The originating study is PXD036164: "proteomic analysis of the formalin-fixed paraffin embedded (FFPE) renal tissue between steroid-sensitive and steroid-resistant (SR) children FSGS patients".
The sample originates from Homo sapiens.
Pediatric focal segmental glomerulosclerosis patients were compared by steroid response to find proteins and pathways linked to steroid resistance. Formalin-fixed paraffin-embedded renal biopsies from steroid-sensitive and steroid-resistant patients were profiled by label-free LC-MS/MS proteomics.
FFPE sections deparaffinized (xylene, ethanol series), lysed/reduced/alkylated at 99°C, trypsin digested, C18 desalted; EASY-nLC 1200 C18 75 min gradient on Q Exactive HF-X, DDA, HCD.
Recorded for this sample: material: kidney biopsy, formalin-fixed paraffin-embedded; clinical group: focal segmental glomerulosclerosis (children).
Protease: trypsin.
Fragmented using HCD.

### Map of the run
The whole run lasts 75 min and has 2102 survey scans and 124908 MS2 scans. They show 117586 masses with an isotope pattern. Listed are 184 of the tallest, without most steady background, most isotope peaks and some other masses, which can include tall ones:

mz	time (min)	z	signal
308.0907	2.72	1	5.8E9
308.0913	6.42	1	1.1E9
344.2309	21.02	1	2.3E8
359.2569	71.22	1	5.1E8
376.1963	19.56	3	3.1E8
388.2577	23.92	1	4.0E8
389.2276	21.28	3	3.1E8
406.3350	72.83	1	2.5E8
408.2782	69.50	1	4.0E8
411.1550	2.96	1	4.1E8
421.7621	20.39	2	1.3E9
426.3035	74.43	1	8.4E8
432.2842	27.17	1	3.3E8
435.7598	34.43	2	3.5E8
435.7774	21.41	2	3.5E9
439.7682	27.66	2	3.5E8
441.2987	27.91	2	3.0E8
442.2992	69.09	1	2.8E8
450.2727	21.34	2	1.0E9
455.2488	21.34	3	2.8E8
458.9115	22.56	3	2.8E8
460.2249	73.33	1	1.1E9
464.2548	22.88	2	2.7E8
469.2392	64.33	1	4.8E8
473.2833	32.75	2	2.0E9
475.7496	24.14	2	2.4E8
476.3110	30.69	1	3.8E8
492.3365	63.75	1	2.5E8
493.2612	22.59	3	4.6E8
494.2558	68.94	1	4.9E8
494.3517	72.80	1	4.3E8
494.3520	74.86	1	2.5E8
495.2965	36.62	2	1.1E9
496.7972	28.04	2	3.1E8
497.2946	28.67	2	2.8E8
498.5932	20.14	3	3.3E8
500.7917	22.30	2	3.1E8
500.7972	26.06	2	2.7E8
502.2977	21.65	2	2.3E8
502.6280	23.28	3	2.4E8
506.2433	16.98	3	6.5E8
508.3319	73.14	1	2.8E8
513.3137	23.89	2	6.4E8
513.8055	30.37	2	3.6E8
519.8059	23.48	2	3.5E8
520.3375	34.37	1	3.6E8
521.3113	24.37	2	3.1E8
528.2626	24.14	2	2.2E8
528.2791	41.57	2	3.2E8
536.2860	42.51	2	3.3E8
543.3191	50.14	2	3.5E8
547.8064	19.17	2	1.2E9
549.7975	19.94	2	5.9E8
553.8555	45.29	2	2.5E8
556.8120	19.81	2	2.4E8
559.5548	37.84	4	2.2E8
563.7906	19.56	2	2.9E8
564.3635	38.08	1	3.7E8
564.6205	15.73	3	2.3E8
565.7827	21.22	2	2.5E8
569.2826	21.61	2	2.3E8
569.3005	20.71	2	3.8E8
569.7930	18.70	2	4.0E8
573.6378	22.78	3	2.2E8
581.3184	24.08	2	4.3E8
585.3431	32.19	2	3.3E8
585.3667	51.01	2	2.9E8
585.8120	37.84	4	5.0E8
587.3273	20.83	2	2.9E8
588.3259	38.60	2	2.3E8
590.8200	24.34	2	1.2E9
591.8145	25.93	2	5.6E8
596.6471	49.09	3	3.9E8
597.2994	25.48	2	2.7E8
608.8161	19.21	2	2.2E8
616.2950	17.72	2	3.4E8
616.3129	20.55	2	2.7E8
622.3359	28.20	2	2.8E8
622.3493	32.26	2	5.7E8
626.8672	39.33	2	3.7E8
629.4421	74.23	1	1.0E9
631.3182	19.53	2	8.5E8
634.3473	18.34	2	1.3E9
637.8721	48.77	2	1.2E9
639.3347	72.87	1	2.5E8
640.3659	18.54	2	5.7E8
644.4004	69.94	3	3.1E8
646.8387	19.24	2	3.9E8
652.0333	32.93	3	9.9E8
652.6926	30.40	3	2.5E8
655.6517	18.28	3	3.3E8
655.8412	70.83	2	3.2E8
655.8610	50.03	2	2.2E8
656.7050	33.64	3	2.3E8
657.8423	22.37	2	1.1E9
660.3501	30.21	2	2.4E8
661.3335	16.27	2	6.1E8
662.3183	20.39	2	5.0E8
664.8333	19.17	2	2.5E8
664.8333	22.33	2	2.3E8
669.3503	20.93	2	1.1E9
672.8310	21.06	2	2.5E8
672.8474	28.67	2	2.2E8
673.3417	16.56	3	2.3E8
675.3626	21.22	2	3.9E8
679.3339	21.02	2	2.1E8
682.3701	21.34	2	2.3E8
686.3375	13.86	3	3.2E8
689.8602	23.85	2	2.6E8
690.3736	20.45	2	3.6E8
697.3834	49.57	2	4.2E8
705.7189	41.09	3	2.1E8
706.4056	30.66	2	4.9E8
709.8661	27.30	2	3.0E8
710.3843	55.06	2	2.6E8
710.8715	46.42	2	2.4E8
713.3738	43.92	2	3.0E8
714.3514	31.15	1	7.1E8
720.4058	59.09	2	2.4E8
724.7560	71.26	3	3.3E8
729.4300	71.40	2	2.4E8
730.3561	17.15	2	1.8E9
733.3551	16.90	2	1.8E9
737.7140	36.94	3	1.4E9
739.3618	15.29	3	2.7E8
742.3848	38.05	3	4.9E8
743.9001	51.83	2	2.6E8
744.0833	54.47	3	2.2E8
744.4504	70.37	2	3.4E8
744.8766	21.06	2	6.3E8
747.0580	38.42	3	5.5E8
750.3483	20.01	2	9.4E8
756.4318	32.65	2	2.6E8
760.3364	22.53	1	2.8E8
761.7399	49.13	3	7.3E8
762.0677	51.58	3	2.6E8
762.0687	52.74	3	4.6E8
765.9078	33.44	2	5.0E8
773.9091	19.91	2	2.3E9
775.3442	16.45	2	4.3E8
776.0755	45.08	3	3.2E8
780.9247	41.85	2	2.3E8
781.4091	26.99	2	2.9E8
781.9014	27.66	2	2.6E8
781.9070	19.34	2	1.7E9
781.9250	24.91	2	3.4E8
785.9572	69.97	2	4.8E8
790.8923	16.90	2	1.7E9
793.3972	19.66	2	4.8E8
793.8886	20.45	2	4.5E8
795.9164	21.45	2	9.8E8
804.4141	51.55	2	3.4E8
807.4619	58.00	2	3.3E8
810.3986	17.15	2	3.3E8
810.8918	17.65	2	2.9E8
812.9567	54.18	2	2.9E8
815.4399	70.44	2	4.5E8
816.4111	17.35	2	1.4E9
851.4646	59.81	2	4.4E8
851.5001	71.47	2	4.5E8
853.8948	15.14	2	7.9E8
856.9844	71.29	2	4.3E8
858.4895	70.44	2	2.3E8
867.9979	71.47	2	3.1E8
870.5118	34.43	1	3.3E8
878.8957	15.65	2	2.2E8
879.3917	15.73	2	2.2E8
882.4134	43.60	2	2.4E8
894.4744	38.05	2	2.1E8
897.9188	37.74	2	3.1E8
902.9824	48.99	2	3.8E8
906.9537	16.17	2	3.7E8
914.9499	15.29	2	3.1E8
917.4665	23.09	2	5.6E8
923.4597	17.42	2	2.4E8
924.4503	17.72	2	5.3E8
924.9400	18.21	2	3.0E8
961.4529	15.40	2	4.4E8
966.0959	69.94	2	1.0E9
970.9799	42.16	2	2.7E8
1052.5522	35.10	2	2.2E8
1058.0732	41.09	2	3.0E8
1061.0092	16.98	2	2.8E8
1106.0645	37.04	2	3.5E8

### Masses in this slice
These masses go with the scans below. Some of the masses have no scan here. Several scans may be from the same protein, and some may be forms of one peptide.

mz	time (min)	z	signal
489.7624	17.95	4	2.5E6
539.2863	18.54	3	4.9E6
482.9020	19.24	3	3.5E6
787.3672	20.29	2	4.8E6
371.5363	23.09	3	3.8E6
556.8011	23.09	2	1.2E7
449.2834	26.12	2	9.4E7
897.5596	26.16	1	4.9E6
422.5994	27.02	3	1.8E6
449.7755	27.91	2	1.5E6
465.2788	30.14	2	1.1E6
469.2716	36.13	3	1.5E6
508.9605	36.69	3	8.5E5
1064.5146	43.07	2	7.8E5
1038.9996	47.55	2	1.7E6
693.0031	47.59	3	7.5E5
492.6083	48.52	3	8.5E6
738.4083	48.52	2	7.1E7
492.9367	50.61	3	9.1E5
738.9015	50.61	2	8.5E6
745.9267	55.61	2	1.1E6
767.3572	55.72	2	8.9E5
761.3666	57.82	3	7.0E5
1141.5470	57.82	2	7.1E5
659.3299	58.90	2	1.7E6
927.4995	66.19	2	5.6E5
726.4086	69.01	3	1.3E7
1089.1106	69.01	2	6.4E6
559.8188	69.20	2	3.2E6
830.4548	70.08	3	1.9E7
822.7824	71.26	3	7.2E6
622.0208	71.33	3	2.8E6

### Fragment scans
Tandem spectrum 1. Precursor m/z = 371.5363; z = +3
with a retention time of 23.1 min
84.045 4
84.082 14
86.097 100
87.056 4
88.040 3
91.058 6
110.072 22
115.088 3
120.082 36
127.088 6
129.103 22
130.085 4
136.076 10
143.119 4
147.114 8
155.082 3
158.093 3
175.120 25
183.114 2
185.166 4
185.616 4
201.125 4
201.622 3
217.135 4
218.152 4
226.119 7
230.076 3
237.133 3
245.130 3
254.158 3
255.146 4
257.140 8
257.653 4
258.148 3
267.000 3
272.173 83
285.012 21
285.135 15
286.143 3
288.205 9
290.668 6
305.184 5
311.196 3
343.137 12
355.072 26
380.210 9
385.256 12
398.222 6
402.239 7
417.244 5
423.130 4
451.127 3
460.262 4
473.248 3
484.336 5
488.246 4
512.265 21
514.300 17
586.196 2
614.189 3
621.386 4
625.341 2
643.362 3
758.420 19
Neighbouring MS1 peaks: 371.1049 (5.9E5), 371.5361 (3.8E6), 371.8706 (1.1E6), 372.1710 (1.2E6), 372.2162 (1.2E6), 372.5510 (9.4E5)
Best hit: HFLNITDPR
Probability correct: 0.99
Annotation: 86.10: Imm-L/I; 87.06: Imm-N; 88.04: Imm-D; 110.07: Imm-H; 120.08: Imm-F; 158.09: y1-NH3; 175.12: y1; 255.15: y2-NH3; 257.14: a2; 272.17: y2; 285.14: b2; 380.21: b3-H2O; 398.22: b3; 488.25: y4; 512.27: b4; 625.34: b5

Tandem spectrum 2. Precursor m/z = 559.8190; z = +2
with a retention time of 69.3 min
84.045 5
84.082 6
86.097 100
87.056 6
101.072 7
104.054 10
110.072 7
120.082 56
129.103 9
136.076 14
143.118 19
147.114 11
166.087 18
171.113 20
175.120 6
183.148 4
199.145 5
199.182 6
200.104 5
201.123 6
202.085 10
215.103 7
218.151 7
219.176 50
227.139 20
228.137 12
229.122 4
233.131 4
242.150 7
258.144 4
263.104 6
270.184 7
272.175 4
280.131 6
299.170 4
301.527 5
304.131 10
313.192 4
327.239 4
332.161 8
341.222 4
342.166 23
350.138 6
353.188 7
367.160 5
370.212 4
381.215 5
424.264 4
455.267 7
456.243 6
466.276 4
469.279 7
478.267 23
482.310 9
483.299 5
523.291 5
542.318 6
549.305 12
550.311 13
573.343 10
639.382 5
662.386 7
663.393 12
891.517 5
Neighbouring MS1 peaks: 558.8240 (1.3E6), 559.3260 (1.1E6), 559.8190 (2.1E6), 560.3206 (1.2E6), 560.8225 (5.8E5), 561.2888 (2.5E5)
Best hit: GLVQALGLSNF
Probability correct: 0.99
Annotation: 84.05: Imm-Q-NH3; 86.10: Imm-L/I; 87.06: Imm-N; 101.07: Imm-Q; 120.08: Imm-F; 143.12: a2; 166.09: y1; 171.11: b2; 242.15: ALG internal; 258.14: GLS internal; 263.10: y2-NH3; 270.18: b3; 280.13: y2; 341.22: LVQ internal; 350.14: y3-NH3; 367.16: y3; 370.21: QALG internal; 381.22: b4-NH3; 469.28: b5; 639.38: b7

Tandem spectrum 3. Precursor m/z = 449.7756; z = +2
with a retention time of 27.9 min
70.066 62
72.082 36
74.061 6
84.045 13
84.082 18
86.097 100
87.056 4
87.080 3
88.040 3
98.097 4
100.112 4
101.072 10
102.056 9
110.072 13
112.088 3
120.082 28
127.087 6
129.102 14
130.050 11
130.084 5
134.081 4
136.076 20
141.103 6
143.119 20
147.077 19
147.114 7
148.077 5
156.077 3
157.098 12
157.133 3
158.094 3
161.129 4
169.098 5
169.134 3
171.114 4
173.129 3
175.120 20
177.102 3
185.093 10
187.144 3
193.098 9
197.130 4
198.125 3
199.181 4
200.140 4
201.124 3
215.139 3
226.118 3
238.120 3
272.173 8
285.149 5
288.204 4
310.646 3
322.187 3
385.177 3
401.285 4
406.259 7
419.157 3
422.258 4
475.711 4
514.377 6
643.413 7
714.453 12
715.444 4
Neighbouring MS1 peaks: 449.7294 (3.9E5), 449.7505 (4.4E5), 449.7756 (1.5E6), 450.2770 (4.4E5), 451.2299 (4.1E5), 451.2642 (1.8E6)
Best hit: SPAQ(deam)ILLR
Probability correct: 0.99
Annotation: 70.07: Imm-P; 86.10: Imm-L/I; 112.09: Imm-R-NH3; 141.10: PA-CO internal; 157.10: a2; 158.09: y1-NH3; 169.10: PA internal; 175.12: y1; 185.09: b2; 238.12: b3-H2O; 288.20: y2; 385.18: b4; 401.29: y3; 406.26: y7++; 514.38: y4; 643.41: y5; 714.45: y6

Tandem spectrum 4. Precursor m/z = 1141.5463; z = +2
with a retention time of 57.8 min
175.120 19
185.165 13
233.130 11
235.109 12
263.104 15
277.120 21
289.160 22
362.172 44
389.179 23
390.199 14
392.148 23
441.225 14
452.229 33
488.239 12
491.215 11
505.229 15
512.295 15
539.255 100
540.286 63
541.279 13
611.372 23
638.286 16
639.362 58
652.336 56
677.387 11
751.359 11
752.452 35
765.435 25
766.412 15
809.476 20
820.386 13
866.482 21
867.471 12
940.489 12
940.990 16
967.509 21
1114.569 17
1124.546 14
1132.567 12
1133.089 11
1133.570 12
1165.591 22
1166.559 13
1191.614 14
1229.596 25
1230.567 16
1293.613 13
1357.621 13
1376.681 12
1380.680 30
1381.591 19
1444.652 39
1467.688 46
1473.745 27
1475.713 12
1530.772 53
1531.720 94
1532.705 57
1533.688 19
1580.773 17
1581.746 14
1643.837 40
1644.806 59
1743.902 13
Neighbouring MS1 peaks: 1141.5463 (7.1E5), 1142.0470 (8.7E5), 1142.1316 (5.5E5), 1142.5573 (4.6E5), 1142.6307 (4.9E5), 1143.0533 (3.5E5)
Best hit: VFDFELSSQDM(ox)TTLLSYNR
Probability correct: 0.99
Annotation: 175.12: y1; 289.16: y2; 362.17: b3; 392.15: DFE internal; 452.23: y3; 505.23: DFEL internal; 539.26: y4; 638.29: b5; 652.34: y5; 751.36: b6; 765.44: y6; 820.39: b7-H2O; 866.48: y7; 967.51: y8; 1114.57: y9; 1165.59: y10-CH4SO; 1229.60: y10; 1357.62: y11; 1380.68: y12-CH4SO; 1444.65: y12; 1531.72: y13; 1644.81: y14

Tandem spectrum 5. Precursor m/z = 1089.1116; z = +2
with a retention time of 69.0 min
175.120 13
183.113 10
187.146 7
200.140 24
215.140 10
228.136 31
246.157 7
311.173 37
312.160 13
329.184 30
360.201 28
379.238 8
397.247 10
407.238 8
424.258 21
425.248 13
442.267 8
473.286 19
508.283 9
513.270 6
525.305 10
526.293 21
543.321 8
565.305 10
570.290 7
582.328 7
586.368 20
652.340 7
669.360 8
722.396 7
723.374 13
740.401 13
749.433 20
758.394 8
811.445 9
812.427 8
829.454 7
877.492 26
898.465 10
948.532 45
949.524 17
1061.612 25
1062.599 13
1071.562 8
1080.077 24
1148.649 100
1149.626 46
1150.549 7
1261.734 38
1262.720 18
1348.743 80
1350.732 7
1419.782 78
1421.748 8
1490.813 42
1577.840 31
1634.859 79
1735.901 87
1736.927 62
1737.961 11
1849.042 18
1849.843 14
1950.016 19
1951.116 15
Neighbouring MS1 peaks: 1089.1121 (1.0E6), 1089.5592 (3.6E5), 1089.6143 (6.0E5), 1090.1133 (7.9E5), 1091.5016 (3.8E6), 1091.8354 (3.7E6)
Best hit: QVTITGSAASISLAQYLINAR
Probability correct: 0.99
Annotation: 175.12: y1; 187.15: TI-CO internal; 200.14: a2; 215.14: TI internal; 228.14: b2; 246.16: y2; 311.17: b3-H2O; 312.16: b3-NH3; 329.18: b3; 360.20: y3; 424.26: b4-H2O; 442.27: b4; 473.29: y4; 525.31: b5-H2O; 526.29: b5-NH3; 543.32: b5; 582.33: b6-H2O; 586.37: y5; 669.36: b7-H2O; 740.40: b8-H2O; 749.43: y6; 758.39: b8; 811.45: b9-H2O; 812.43: b9-NH3; 829.45: b9; 877.49: y7; 898.47: b10-H2O; 948.53: y8; 1061.61: y9; 1148.65: y10; 1261.73: y11; 1348.74: y12; 1419.78: y13; 1490.81: y14; 1577.84: y15; 1849.04: y18

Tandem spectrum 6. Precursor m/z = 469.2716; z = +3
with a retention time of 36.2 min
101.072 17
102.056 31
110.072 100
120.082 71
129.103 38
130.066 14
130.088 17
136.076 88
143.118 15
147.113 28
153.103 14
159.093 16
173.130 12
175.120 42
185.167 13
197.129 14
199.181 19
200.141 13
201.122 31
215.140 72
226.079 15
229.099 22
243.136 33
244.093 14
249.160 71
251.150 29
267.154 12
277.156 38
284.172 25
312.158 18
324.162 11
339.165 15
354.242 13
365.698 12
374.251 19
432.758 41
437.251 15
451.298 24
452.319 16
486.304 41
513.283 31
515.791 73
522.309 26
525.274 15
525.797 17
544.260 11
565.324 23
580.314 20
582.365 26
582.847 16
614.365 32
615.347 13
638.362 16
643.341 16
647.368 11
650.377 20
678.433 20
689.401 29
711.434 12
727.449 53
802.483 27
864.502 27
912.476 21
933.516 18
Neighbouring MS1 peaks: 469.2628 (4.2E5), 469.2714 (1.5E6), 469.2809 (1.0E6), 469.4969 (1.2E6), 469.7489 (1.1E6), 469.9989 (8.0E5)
Best hit: YIVPMLTVDGK(me)R
Probability correct: 0.85
Annotation: 136.08: Imm-Y; 175.12: y1; 249.16: a2; 277.16: b2; 374.25: y3; 515.79: y9++; 565.32: y10++; 689.40: y6; 802.48: y7; 933.52: y8

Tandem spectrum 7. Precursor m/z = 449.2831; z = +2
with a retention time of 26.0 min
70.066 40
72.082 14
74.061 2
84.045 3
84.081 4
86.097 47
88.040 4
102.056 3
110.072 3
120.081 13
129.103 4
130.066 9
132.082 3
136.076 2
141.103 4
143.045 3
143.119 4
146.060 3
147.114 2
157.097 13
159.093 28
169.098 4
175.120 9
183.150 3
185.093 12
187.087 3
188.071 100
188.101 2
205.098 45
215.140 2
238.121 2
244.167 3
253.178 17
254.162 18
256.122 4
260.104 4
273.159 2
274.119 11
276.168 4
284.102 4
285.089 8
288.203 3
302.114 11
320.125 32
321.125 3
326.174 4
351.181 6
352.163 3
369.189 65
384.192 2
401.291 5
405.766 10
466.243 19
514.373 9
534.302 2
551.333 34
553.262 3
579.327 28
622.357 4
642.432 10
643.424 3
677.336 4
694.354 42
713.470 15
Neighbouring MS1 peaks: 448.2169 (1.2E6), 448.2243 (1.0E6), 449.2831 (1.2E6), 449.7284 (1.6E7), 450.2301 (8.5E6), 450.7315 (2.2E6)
Against scan 3, the neutral mass is about 0.99 Da lighter. The peaks in common include scan 3's b2, y1, y2, y3 and y4. Shifted by that mass, divided by the ion's charge: scan 3's b4 to 384.19, y5 to 642.43, y6 to 713.47, y7++ to 405.77.
Best hit: SPAQILLR
Probability correct: 0.98
Annotation: 70.07: Imm-P; 84.05: Imm-Q-NH3; 86.10: Imm-L/I; 157.10: a2; 175.12: y1; 185.09: b2; 238.12: b3-H2O; 288.20: y2; 384.19: b4; 401.29: y3; 405.77: y7++; 514.37: y4; 642.43: y5; 713.47: y6

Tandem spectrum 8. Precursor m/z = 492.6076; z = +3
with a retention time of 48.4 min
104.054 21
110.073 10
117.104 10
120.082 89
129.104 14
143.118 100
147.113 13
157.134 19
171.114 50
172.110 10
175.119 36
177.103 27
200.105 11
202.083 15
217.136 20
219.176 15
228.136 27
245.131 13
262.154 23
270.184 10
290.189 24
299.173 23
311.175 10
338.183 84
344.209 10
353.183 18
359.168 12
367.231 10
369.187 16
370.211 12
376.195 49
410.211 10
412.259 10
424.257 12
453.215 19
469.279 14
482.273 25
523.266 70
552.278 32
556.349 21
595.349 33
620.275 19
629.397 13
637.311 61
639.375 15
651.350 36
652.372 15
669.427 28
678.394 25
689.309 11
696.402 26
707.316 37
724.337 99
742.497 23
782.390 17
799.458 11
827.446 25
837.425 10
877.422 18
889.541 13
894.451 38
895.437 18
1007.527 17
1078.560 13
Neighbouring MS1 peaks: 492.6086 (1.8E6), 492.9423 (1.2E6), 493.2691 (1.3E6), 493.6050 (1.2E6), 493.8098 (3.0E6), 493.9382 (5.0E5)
Compared with scan 2, this peptide measures about 357.18 Da heavier. Recurring here: that scan's b2, b3, b5 and b7. Shifted by that mass: that scan's y1 to 523.27 (y4 here), y2 to 637.31 (y5 here), y3 to 724.34 (y6 here).
Best hit: GLVQALGLSNFNSR
Probability correct: 0.99
Annotation: 120.08: Imm-F; 143.12: a2; 171.11: b2; 172.11: QA-CO internal; 175.12: y1; 200.11: QA internal; 202.08: SN internal; 228.14: VQ internal; 262.15: y2; 270.18: b3; 299.17: VQA internal; 359.17: y3-NH3; 370.21: QALG internal; 376.20: y3; 410.21: y7-H2O++; 412.26: LVQA internal; 469.28: b5; 523.27: y4; 620.28: y5-NH3; 637.31: y5; 639.38: b7; 707.32: y6-NH3; 724.34: y6; 837.43: y7; 877.42: y8-NH3; 894.45: y8; 1007.53: y9; 1078.56: y10
Apparently also in the isolation window: RPDLLTMVVDYR (3+), giving 338.18: y2; 369.19: b3; 453.22: y3; 482.27: b4; 552.28: y4; 651.35: y5; 696.40: b6; 782.39: y6; 827.45: b7

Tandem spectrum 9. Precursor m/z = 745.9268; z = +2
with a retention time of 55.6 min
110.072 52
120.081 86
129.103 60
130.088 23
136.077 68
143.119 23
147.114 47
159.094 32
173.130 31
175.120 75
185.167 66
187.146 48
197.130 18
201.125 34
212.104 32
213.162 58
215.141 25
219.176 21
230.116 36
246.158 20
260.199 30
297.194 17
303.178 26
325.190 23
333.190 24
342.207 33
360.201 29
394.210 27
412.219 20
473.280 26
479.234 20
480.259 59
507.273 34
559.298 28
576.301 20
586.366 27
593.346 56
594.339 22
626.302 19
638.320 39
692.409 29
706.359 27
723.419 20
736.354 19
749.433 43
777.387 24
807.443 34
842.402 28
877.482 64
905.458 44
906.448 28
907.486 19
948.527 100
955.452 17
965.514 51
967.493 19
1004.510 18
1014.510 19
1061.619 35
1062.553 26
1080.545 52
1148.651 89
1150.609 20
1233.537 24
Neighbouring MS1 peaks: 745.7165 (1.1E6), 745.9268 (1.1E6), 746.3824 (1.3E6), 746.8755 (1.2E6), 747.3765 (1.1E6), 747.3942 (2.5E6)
Against scan 5, the neutral mass is about 686.37 Da lighter. The peaks in common include that scan's y3, y4, y5, y6, y7, y8, y9 and y10.
Best hit: AASISLAQYLINAR
Probability correct: 0.99
Annotation: 136.08: Imm-Y; 175.12: y1; 212.10: b3-H2O; 230.12: b3; 246.16: y2; 325.19: b4-H2O; 360.20: y3; 412.22: b5-H2O; 473.28: y4; 586.37: y5; 749.43: y6; 877.48: y7; 905.46: b9; 948.53: y8; 1061.62: y9; 1148.65: y10

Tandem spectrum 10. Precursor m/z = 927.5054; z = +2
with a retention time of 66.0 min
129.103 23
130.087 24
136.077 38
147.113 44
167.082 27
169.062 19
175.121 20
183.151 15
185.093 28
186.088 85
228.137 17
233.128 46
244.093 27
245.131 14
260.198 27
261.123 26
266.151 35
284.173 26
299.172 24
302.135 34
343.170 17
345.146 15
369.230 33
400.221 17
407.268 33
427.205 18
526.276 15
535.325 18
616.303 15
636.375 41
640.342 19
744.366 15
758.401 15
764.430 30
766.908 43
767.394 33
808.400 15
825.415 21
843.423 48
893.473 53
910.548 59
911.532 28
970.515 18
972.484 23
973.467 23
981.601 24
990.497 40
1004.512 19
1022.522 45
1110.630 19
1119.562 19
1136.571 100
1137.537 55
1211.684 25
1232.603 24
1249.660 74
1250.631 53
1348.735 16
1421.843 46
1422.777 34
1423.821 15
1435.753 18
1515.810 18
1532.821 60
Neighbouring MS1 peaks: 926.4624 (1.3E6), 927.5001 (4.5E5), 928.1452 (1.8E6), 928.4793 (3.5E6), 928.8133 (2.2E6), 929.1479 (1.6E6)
Best hit: VDSMPLTEAPAFILPPR
Probability correct: 0.90
Annotation: 175.12: y1; 302.14: b3; 369.23: y3; 744.37: b7; 910.55: y8; 981.60: y9; 1110.63: y10; 1211.68: y11; 1421.84: y13
Apparently also in the isolation window: GQLTTDQVFPYPSVLNEEQTQFLK (3+), giving 147.11: y1; 186.09: b2; 260.20: y2; 299.17: b3; 400.22: b4; 407.27: y3; 535.33: y4; 636.38: y5; 843.42: b8; 990.50: b9; 1022.52: y8; 1136.57: y9; 1249.66: y10; 1435.75: y12

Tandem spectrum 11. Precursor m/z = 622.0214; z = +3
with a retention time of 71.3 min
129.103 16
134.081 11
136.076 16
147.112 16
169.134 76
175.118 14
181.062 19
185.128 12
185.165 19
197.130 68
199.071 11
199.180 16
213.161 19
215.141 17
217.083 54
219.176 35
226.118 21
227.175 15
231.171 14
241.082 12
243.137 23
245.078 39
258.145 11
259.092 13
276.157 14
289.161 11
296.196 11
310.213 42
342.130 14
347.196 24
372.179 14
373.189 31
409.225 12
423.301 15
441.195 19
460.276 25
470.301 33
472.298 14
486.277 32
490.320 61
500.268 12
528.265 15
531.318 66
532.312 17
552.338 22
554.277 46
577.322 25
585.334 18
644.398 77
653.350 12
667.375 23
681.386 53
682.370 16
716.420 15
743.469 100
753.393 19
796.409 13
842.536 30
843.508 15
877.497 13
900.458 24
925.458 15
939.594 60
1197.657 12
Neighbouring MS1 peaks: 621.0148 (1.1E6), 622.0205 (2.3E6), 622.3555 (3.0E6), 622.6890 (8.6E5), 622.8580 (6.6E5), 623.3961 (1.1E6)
Best hit: DEPVLLEEPVVLALAEK
Probability correct: 0.99
Annotation: 129.10: y1-H2O; 147.11: y1; 169.13: PV-CO internal; 185.13: LA internal; 185.17: VL-CO internal; 197.13: PV internal; 199.18: LL-CO internal; 213.16: VL internal; 215.14: LE-CO internal; 217.08: a2; 227.18: LL internal; 241.08: EE-H2O internal; 243.14: LE internal; 245.08: b2; 258.15: y2-H2O; 259.09: EE internal; 276.16: y2; 296.20: PVV internal; 310.21: PVL internal; 342.13: b3; 347.20: y3; 372.18: LEE internal; 423.30: PVLL internal; 441.20: b4; 460.28: y4; 470.30: y9++; 531.32: y5; 552.34: PVLLE internal; 554.28: b5; 644.40: y6; 667.38: b6; 681.39: PVLLEE internal; 743.47: y7; 796.41: b7; 842.54: y8; 925.46: b8; 939.59: y9; 1197.66: y11

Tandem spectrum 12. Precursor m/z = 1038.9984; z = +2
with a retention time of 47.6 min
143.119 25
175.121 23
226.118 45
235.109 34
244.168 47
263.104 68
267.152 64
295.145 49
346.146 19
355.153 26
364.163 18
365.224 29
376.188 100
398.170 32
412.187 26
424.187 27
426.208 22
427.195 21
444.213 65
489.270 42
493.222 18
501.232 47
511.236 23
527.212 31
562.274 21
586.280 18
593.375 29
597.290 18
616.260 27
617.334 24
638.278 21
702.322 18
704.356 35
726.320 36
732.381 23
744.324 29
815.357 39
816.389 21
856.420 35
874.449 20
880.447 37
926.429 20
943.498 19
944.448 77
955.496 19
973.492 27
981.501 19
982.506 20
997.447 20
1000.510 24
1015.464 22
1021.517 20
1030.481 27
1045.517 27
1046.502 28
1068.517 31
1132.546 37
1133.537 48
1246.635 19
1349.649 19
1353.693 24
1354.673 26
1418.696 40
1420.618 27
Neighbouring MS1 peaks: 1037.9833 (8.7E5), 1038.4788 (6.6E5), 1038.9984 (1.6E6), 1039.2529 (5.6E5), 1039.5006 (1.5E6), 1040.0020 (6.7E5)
Best hit: DFLLQSSTVAAEAQDGPQEA
Probability correct: 0.99
Annotation: 235.11: a2; 263.10: b2; 376.19: b3; 398.17: QDGP internal; 412.19: GPQE internal; 444.21: y4; 489.27: b4; 501.23: y5; 616.26: y6; 617.33: b5; 704.36: b6; 726.32: y7-H2O; 744.32: y7; 815.36: y8; 973.49: b9-H2O; 1030.48: precursor-NH3++; 1045.52: b10-NH3

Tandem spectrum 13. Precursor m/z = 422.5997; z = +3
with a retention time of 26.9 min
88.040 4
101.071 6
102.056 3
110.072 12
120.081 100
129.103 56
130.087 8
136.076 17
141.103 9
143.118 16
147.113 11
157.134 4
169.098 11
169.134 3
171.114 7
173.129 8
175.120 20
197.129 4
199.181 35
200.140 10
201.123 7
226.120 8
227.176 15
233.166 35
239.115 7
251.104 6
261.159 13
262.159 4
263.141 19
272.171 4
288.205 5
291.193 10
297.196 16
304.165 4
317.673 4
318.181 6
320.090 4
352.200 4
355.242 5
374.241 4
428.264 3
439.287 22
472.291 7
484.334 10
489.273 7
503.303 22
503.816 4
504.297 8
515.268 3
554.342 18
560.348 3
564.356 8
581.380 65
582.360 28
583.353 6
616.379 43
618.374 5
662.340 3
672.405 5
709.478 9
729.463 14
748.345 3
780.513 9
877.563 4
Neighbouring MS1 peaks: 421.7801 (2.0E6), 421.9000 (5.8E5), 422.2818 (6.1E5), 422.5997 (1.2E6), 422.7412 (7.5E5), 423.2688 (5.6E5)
Best hit: FLGAPAKPPLVR
Probability correct: 0.99
Annotation: 120.08: Imm-F; 175.12: y1; 226.12: GAP internal; 233.17: a2; 261.16: b2; 291.19: y5++; 318.18: b3; 355.24: y6++; 439.29: y8++; 564.36: y5-NH3; 581.38: y5; 709.48: y6; 780.51: y7; 877.56: y8

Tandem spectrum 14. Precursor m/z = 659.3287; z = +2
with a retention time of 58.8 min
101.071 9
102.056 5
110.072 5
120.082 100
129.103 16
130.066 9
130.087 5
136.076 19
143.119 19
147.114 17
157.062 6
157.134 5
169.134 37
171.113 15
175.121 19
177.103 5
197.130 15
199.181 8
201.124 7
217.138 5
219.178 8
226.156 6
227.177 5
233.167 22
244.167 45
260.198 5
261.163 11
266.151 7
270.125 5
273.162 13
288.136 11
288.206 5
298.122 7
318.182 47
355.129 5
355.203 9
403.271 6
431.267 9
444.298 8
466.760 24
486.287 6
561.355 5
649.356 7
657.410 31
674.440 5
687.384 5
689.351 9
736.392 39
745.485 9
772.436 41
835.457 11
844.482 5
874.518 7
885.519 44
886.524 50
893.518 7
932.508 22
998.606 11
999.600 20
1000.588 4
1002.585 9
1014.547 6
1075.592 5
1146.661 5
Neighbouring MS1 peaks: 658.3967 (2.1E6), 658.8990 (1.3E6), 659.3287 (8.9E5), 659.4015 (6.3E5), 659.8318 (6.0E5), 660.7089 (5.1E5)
Best hit: C(pyrocam)ELPVSYLEPK
Probability correct: 0.70
Annotation: 102.06: Imm-E; 129.10: y1-H2O; 130.09: y1-NH3; 136.08: Imm-Y; 147.11: y1; 226.16: y2-H2O; 244.17: y2; 355.20: y3-H2O; 466.76: y8++; 486.29: y4; 649.36: y5; 689.35: PVSYLE internal; 736.39: y6; 835.46: y7; 932.51: y8

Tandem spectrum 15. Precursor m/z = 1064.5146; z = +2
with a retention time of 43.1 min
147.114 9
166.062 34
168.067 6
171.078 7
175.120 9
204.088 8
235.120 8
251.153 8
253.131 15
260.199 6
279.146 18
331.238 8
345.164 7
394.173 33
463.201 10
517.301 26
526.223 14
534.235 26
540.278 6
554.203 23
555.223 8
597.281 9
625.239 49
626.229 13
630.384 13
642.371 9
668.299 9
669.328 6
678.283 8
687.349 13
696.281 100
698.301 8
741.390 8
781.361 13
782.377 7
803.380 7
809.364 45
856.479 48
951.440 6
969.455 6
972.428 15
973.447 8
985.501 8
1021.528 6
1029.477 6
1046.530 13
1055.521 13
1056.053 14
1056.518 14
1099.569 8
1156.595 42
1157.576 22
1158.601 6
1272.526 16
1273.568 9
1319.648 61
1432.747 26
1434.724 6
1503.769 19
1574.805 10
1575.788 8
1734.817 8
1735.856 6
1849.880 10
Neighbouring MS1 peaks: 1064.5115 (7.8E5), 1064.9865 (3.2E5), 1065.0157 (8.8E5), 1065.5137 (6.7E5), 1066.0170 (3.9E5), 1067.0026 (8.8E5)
Best hit: (fo)-HIDC(cam)AAIYGNEPEIGEALK
Probability correct: 0.90
Annotation: 147.11: y1; 166.06: b1; 251.15: a2; 260.20: y2; 279.15: b2; 331.24: y3; 394.17: b3; 517.30: y5; 554.20: b4; 625.24: b5; 630.38: y6; 696.28: b6; 809.36: b7; 856.48: y8; 972.43: b8; 973.45: y18-NH3++; 985.50: y9; 1099.57: y10; 1156.60: y11; 1272.53: b11; 1319.65: y12; 1432.75: y13; 1503.77: y14; 1574.81: y15; 1734.82: y16; 1849.88: y17

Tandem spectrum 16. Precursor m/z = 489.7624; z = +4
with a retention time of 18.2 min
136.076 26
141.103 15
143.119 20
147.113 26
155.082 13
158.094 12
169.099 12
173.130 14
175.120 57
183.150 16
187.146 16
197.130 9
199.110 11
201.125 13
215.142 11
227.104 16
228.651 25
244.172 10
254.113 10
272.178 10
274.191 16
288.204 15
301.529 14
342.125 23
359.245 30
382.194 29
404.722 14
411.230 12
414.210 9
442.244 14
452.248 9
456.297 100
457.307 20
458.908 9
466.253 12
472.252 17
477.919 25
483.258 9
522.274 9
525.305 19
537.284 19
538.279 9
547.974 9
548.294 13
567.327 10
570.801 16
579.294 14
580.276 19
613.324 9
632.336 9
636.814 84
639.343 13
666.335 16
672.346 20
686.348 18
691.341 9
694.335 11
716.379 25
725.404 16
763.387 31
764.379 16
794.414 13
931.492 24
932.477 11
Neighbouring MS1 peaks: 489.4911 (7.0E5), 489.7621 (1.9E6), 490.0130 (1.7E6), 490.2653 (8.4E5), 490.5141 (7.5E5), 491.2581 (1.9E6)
Best hit: LWNTK(me)HHPEDVEPALR
Probability correct: 0.75
Close rivals: LWNTKHHPE(me)DVEPALR (prob. 0.05)
Annotation (best match): 158.09: y1-NH3; 175.12: y1; 228.65: y4++; 272.18: a2; 288.20: y2; 359.25: y3; 414.21: b3; 456.30: y4; 466.25: b7++; 567.33: y5-H2O; 579.29: b9++; 636.81: b10++; 686.35: b11++; 763.39: y13-NH3++; 931.49: b7

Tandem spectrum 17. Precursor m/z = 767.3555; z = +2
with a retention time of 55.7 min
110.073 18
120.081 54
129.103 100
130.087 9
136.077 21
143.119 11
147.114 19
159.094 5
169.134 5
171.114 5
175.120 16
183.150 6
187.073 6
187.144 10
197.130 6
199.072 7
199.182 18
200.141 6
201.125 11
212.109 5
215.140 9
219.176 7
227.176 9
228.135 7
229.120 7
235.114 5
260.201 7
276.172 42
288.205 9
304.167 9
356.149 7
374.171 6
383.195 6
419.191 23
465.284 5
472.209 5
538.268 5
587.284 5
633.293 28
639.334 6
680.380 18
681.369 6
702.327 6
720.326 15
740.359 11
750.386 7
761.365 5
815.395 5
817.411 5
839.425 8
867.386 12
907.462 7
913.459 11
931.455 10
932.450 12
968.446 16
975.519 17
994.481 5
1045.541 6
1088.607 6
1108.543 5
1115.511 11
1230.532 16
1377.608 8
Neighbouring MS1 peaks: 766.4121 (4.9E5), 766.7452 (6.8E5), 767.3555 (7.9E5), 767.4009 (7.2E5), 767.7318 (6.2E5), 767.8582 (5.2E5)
Best hit: (cam)-VFDFTFSPEEMK
Probability correct: 0.85
Annotation: 120.08: Imm-F; 129.10: a1; 130.09: y1-NH3; 147.11: y1; 276.17: a2; 304.17: b2; 356.15: PEE internal; 419.19: b3; 633.29: y5; 720.33: y6; 867.39: y7; 968.45: y8; 1115.51: y9; 1230.53: y10; 1377.61: y11

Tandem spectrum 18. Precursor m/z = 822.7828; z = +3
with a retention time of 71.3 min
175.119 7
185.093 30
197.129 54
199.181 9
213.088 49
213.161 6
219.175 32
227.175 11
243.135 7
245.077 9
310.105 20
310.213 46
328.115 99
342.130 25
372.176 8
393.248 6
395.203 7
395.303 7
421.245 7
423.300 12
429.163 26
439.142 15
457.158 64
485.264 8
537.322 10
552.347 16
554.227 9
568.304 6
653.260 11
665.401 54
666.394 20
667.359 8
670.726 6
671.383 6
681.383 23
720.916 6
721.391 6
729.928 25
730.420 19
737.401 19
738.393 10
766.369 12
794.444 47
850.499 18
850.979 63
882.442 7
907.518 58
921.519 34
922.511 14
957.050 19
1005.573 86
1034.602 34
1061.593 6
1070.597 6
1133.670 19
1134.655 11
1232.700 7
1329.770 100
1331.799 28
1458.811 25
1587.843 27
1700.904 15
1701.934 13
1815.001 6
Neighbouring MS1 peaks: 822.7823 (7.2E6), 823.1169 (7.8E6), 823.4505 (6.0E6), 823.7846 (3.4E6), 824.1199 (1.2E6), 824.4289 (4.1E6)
Best hit: DPDEPVLLEEPVVLALAEK(me)YGR
Probability correct: 0.85
Annotation: 175.12: y1; 185.09: a2; 197.13: PV internal; 199.18: LL-CO internal; 213.09: b2; 213.16: VL internal; 227.18: LL internal; 243.14: LE internal; 245.08: DE internal; 310.11: b3-H2O; 310.21: PVL internal; 328.12: b3; 342.13: PDE internal; 372.18: LEE internal; 395.20: y3; 423.30: PVLL internal; 429.16: a4; 439.14: b4-H2O; 457.16: b4; 485.26: LLEE internal; 537.32: y4; 665.40: y12++; 681.38: PVLLEE internal; 720.92: y13-H2O++; 729.93: y13++; 737.40: y6; 766.37: b7; 794.44: y14++; 850.98: y15++; 907.52: y16++; 921.52: y8; 957.05: y17++; 1005.57: y18++; 1034.60: y9; 1061.59: y19-NH3++; 1133.67: y10; 1329.77: y12; 1458.81: y13; 1587.84: y14

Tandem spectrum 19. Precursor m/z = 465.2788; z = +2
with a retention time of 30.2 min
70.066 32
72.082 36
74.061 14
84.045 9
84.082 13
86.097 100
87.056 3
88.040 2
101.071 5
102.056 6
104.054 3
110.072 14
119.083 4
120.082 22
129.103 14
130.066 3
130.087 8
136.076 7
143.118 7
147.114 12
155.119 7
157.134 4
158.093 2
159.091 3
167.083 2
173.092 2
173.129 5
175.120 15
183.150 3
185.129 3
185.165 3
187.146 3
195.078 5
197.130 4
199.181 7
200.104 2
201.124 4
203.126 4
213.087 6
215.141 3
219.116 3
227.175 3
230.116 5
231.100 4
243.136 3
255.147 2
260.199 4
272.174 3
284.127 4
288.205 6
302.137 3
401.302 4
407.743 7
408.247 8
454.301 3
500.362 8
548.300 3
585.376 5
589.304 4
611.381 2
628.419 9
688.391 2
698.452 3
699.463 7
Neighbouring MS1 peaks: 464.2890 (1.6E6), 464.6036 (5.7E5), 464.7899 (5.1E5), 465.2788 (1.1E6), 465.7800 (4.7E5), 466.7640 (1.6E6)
Best hit: (fo)-TTAQVLIR
Probability correct: 0.80
Close rivals: TT(fo)AQVLIR (prob. 0.05)
Annotation (best match): 72.08: Imm-V; 74.06: Imm-T; 84.05: Imm-Q-NH3; 86.10: Imm-L/I; 101.07: Imm-Q; 102.06: a1; 158.09: y1-NH3; 173.09: TA internal; 175.12: y1; 199.18: LI-CO internal; 200.10: AQ internal; 213.09: b2-H2O; 227.18: LI internal; 231.10: b2; 284.13: b3-H2O; 288.21: y2; 302.14: b3; 500.36: y4; 628.42: y5; 699.46: y6

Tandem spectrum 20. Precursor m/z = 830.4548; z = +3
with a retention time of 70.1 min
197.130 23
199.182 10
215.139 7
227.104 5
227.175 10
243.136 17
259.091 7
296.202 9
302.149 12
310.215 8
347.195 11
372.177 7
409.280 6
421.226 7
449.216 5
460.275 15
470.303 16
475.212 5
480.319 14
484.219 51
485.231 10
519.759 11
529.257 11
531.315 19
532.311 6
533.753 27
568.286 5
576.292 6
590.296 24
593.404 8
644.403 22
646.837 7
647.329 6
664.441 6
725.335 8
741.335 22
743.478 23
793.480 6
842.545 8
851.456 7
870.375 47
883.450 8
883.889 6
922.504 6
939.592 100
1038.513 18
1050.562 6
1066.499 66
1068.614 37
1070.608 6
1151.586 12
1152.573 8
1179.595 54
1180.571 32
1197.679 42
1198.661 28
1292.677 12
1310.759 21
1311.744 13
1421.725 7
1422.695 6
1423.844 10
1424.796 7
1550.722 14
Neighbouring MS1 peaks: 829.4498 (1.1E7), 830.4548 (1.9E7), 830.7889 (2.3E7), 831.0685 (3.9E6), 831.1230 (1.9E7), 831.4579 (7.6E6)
Against scan 11, this peptide measures about 625.30 Da heavier. The peaks in common include that scan's y4, y5, y6, y7, y8, y9, y9++ and y11. Moved by the same mass: that scan's b2 to 870.38 (b7 here), b4 to 1066.50 (b9 here), b5 to 1179.60 (b10 here), b6 to 1292.68 (b11 here), b7 to 1421.73 (b12 here).
Best hit: AWRDPDEPVLLEEPVVLALAEK
Probability correct: 0.99
Annotation: 197.13: PV internal; 199.18: LL-CO internal; 215.14: LE-CO internal; 227.10: EP internal; 227.18: LL internal; 243.14: LE internal; 310.22: PVL internal; 347.20: y3; 372.18: LEE internal; 409.28: PVVL internal; 460.28: y4; 470.30: y9++; 475.21: b8-H2O++; 480.32: PVVLA internal; 484.22: b8++; 529.26: b4; 531.32: y5; 533.75: b9++; 590.30: b10++; 593.40: PVVLAL internal; 644.40: y6; 646.84: b11++; 741.34: b6; 743.48: y7; 842.55: y8; 870.38: b7; 939.59: y9; 1066.50: b9; 1068.61: y10; 1151.59: a10; 1179.60: b10; 1197.68: y11; 1292.68: b11; 1310.76: y12; 1421.73: b12; 1423.84: y13

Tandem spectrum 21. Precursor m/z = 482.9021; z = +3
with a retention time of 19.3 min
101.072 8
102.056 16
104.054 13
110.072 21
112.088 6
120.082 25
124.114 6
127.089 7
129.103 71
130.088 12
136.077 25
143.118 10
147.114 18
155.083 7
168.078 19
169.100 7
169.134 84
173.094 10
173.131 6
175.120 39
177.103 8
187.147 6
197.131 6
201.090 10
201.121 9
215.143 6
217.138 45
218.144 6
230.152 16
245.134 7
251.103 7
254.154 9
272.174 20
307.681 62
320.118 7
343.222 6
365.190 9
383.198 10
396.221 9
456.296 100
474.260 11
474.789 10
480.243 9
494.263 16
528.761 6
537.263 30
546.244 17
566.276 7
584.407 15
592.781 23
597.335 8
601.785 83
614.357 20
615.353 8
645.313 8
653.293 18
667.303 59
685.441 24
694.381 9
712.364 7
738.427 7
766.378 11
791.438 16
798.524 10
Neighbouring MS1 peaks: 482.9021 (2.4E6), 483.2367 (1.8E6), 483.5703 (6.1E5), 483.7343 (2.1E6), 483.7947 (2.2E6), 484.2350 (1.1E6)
Best hit: LMENTEDWRPR
Probability correct: 0.99
Annotation: 102.06: Imm-E; 104.05: Imm-M; 112.09: Imm-R-NH3; 175.12: y1; 217.14: a2; 218.14: a2 isotope; 245.13: b2; 272.17: y2; 307.68: y4++; 480.24: y7++; 537.26: y8++; 592.78: y9-H2O++; 597.34: y4-NH3; 601.79: y9++; 614.36: y4; 667.30: y10++

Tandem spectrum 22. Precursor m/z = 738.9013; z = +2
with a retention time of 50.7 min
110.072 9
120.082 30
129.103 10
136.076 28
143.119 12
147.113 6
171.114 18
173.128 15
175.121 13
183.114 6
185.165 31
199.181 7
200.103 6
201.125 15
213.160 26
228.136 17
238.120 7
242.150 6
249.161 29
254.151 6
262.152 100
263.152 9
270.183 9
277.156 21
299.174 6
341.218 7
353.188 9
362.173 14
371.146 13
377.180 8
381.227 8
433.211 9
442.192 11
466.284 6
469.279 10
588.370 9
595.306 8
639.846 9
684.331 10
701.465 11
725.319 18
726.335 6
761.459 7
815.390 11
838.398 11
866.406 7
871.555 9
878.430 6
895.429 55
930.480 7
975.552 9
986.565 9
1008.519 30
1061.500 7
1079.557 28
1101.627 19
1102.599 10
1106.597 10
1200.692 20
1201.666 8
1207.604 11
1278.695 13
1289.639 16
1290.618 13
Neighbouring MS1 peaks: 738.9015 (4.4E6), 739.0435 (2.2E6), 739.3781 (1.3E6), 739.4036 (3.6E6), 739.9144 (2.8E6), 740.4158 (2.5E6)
Against scan 8, this peptide measures about 0.99 Da heavier. Recurring here: scan 8's b2, b3, b5, y1 and y2. Moved by the same mass: that scan's y3 to 377.18, y6 to 725.32, y7 to 838.40, y8 to 895.43, y9 to 1008.52.
Best hit: GLVQALGLSNFN(deam)SR
Probability correct: 0.99
Annotation: 120.08: Imm-F; 143.12: a2; 171.11: b2; 173.13: LS-CO internal; 175.12: y1; 183.11: LS-H2O internal; 185.17: LV-CO internal; 200.10: QA internal; 201.13: LS internal; 213.16: LV internal; 228.14: VQ internal; 242.15: ALG internal; 262.15: y2; 270.18: b3; 299.17: VQA internal; 341.22: LVQ internal; 377.18: y3; 469.28: b5; 595.31: y11-H2O++; 725.32: y6; 838.40: y7; 895.43: y8; 1008.52: y9; 1079.56: y10; 1207.60: y11; 1289.64: y12-NH3

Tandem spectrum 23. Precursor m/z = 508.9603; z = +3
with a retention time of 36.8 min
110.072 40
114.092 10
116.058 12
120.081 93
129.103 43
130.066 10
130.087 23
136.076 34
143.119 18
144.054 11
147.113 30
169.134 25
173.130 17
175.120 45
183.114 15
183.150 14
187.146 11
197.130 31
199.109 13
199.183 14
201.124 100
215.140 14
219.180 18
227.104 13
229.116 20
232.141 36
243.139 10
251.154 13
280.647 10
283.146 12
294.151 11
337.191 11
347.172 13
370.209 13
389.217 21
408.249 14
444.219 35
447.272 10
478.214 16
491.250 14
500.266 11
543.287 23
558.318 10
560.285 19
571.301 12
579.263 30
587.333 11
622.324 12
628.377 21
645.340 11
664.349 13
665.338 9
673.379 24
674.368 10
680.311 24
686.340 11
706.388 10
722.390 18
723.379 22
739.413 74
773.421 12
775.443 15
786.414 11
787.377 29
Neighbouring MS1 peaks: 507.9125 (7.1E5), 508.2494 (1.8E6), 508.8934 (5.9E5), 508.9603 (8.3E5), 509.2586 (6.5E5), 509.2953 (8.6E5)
Best hit: IPEPVHLPVVPDGR
Probability correct: 0.99
Annotation: 110.07: Imm-H; 175.12: y1; 183.15: a2; 232.14: y2; 337.19: b6++; 347.17: y3; 370.21: y7++; 444.22: y4; 447.27: PVHL internal; 543.29: y5; 560.29: PEPVH internal; 673.38: b6; 706.39: y13++; 722.39: y7-NH3; 739.41: y7

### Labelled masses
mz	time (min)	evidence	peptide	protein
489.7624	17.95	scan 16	LWNTK(me)HHPEDVEPALR (uncertain)	AKR1A1, if the peptide is right
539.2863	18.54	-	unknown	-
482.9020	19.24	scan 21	LMENTEDWRPR	PDLIM7
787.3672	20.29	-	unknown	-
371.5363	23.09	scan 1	HFLNITDPR	SFXN2
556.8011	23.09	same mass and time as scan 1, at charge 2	HFLNITDPR	SFXN2
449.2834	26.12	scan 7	SPAQILLR	AKR1A1 (or a close relative)
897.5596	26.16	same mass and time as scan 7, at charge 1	SPAQILLR	AKR1A1 (or a close relative)
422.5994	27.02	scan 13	FLGAPAKPPLVR	STAT6
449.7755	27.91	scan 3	SPAQ(deam)ILLR	AKR1A1 (or a close relative)
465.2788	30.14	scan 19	(fo)-TTAQVLIR (site uncertain)	AKR1B1 (or a close relative)
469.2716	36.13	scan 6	YIVPMLTVDGK(me)R	AKR1A1
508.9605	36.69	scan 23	IPEPVHLPVVPDGR	ABI3
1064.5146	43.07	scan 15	(fo)-HIDC(cam)AAIYGNEPEIGEALK	AKR1A1
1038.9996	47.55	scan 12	DFLLQSSTVAAEAQDGPQEA	PIGR
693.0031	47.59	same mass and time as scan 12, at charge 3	DFLLQSSTVAAEAQDGPQEA	PIGR
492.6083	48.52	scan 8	GLVQALGLSNFNSR	AKR1A1
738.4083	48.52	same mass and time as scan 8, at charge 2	GLVQALGLSNFNSR	AKR1A1
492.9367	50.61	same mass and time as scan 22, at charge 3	GLVQALGLSNFN(deam)SR	AKR1A1
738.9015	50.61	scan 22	GLVQALGLSNFN(deam)SR	AKR1A1
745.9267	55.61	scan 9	AASISLAQYLINAR	PCBP1
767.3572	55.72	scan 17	(cam)-VFDFTFSPEEMK	AKR1A1
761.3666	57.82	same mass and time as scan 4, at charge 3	VFDFELSSQDM(ox)TTLLSYNR	AKR1B1
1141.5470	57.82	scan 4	VFDFELSSQDM(ox)TTLLSYNR	AKR1B1
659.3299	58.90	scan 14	C(pyrocam)ELPVSYLEPK (uncertain)	SFXN2, if the peptide is right
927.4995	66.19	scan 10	VDSMPLTEAPAFILPPR	MYLK
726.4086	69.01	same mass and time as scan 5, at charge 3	QVTITGSAASISLAQYLINAR	PCBP1
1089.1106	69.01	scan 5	QVTITGSAASISLAQYLINAR	PCBP1
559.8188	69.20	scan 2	GLVQALGLSNF	AKR1A1
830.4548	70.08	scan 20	AWRDPDEPVLLEEPVVLALAEK	AKR1A1
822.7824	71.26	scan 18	DPDEPVLLEEPVVLALAEK(me)YGR	AKR1A1
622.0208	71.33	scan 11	DEPVLLEEPVVLALAEK	AKR1A1

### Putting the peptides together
- Scans 2, 3, 6, 7, 8, 11, 15, 17, 18, 20 and 22: 9 peptides of Aldo-keto reductase family 1 member A1 (AKR1A1, P14550). These scans cover residues 43-61, 154-167, 219-251, 276-287 and 298-309 of its 325 residues. 1 of the peptides could also come from a close relative. Scan 16 may belong here too.
- Scans 4 and 19: 2 peptides of Aldo-keto reductase family 1 member B1 (AKR1B1, P15121). These scans cover residues 244-251 and 276-294 of its 316 residues. 1 of the peptides could also come from a close relative.
- Scans 5 and 9: 2 peptides of Poly(rC)-binding protein 1 (PCBP1, Q15365). These scans cover residues 326-346 of its 356 residues.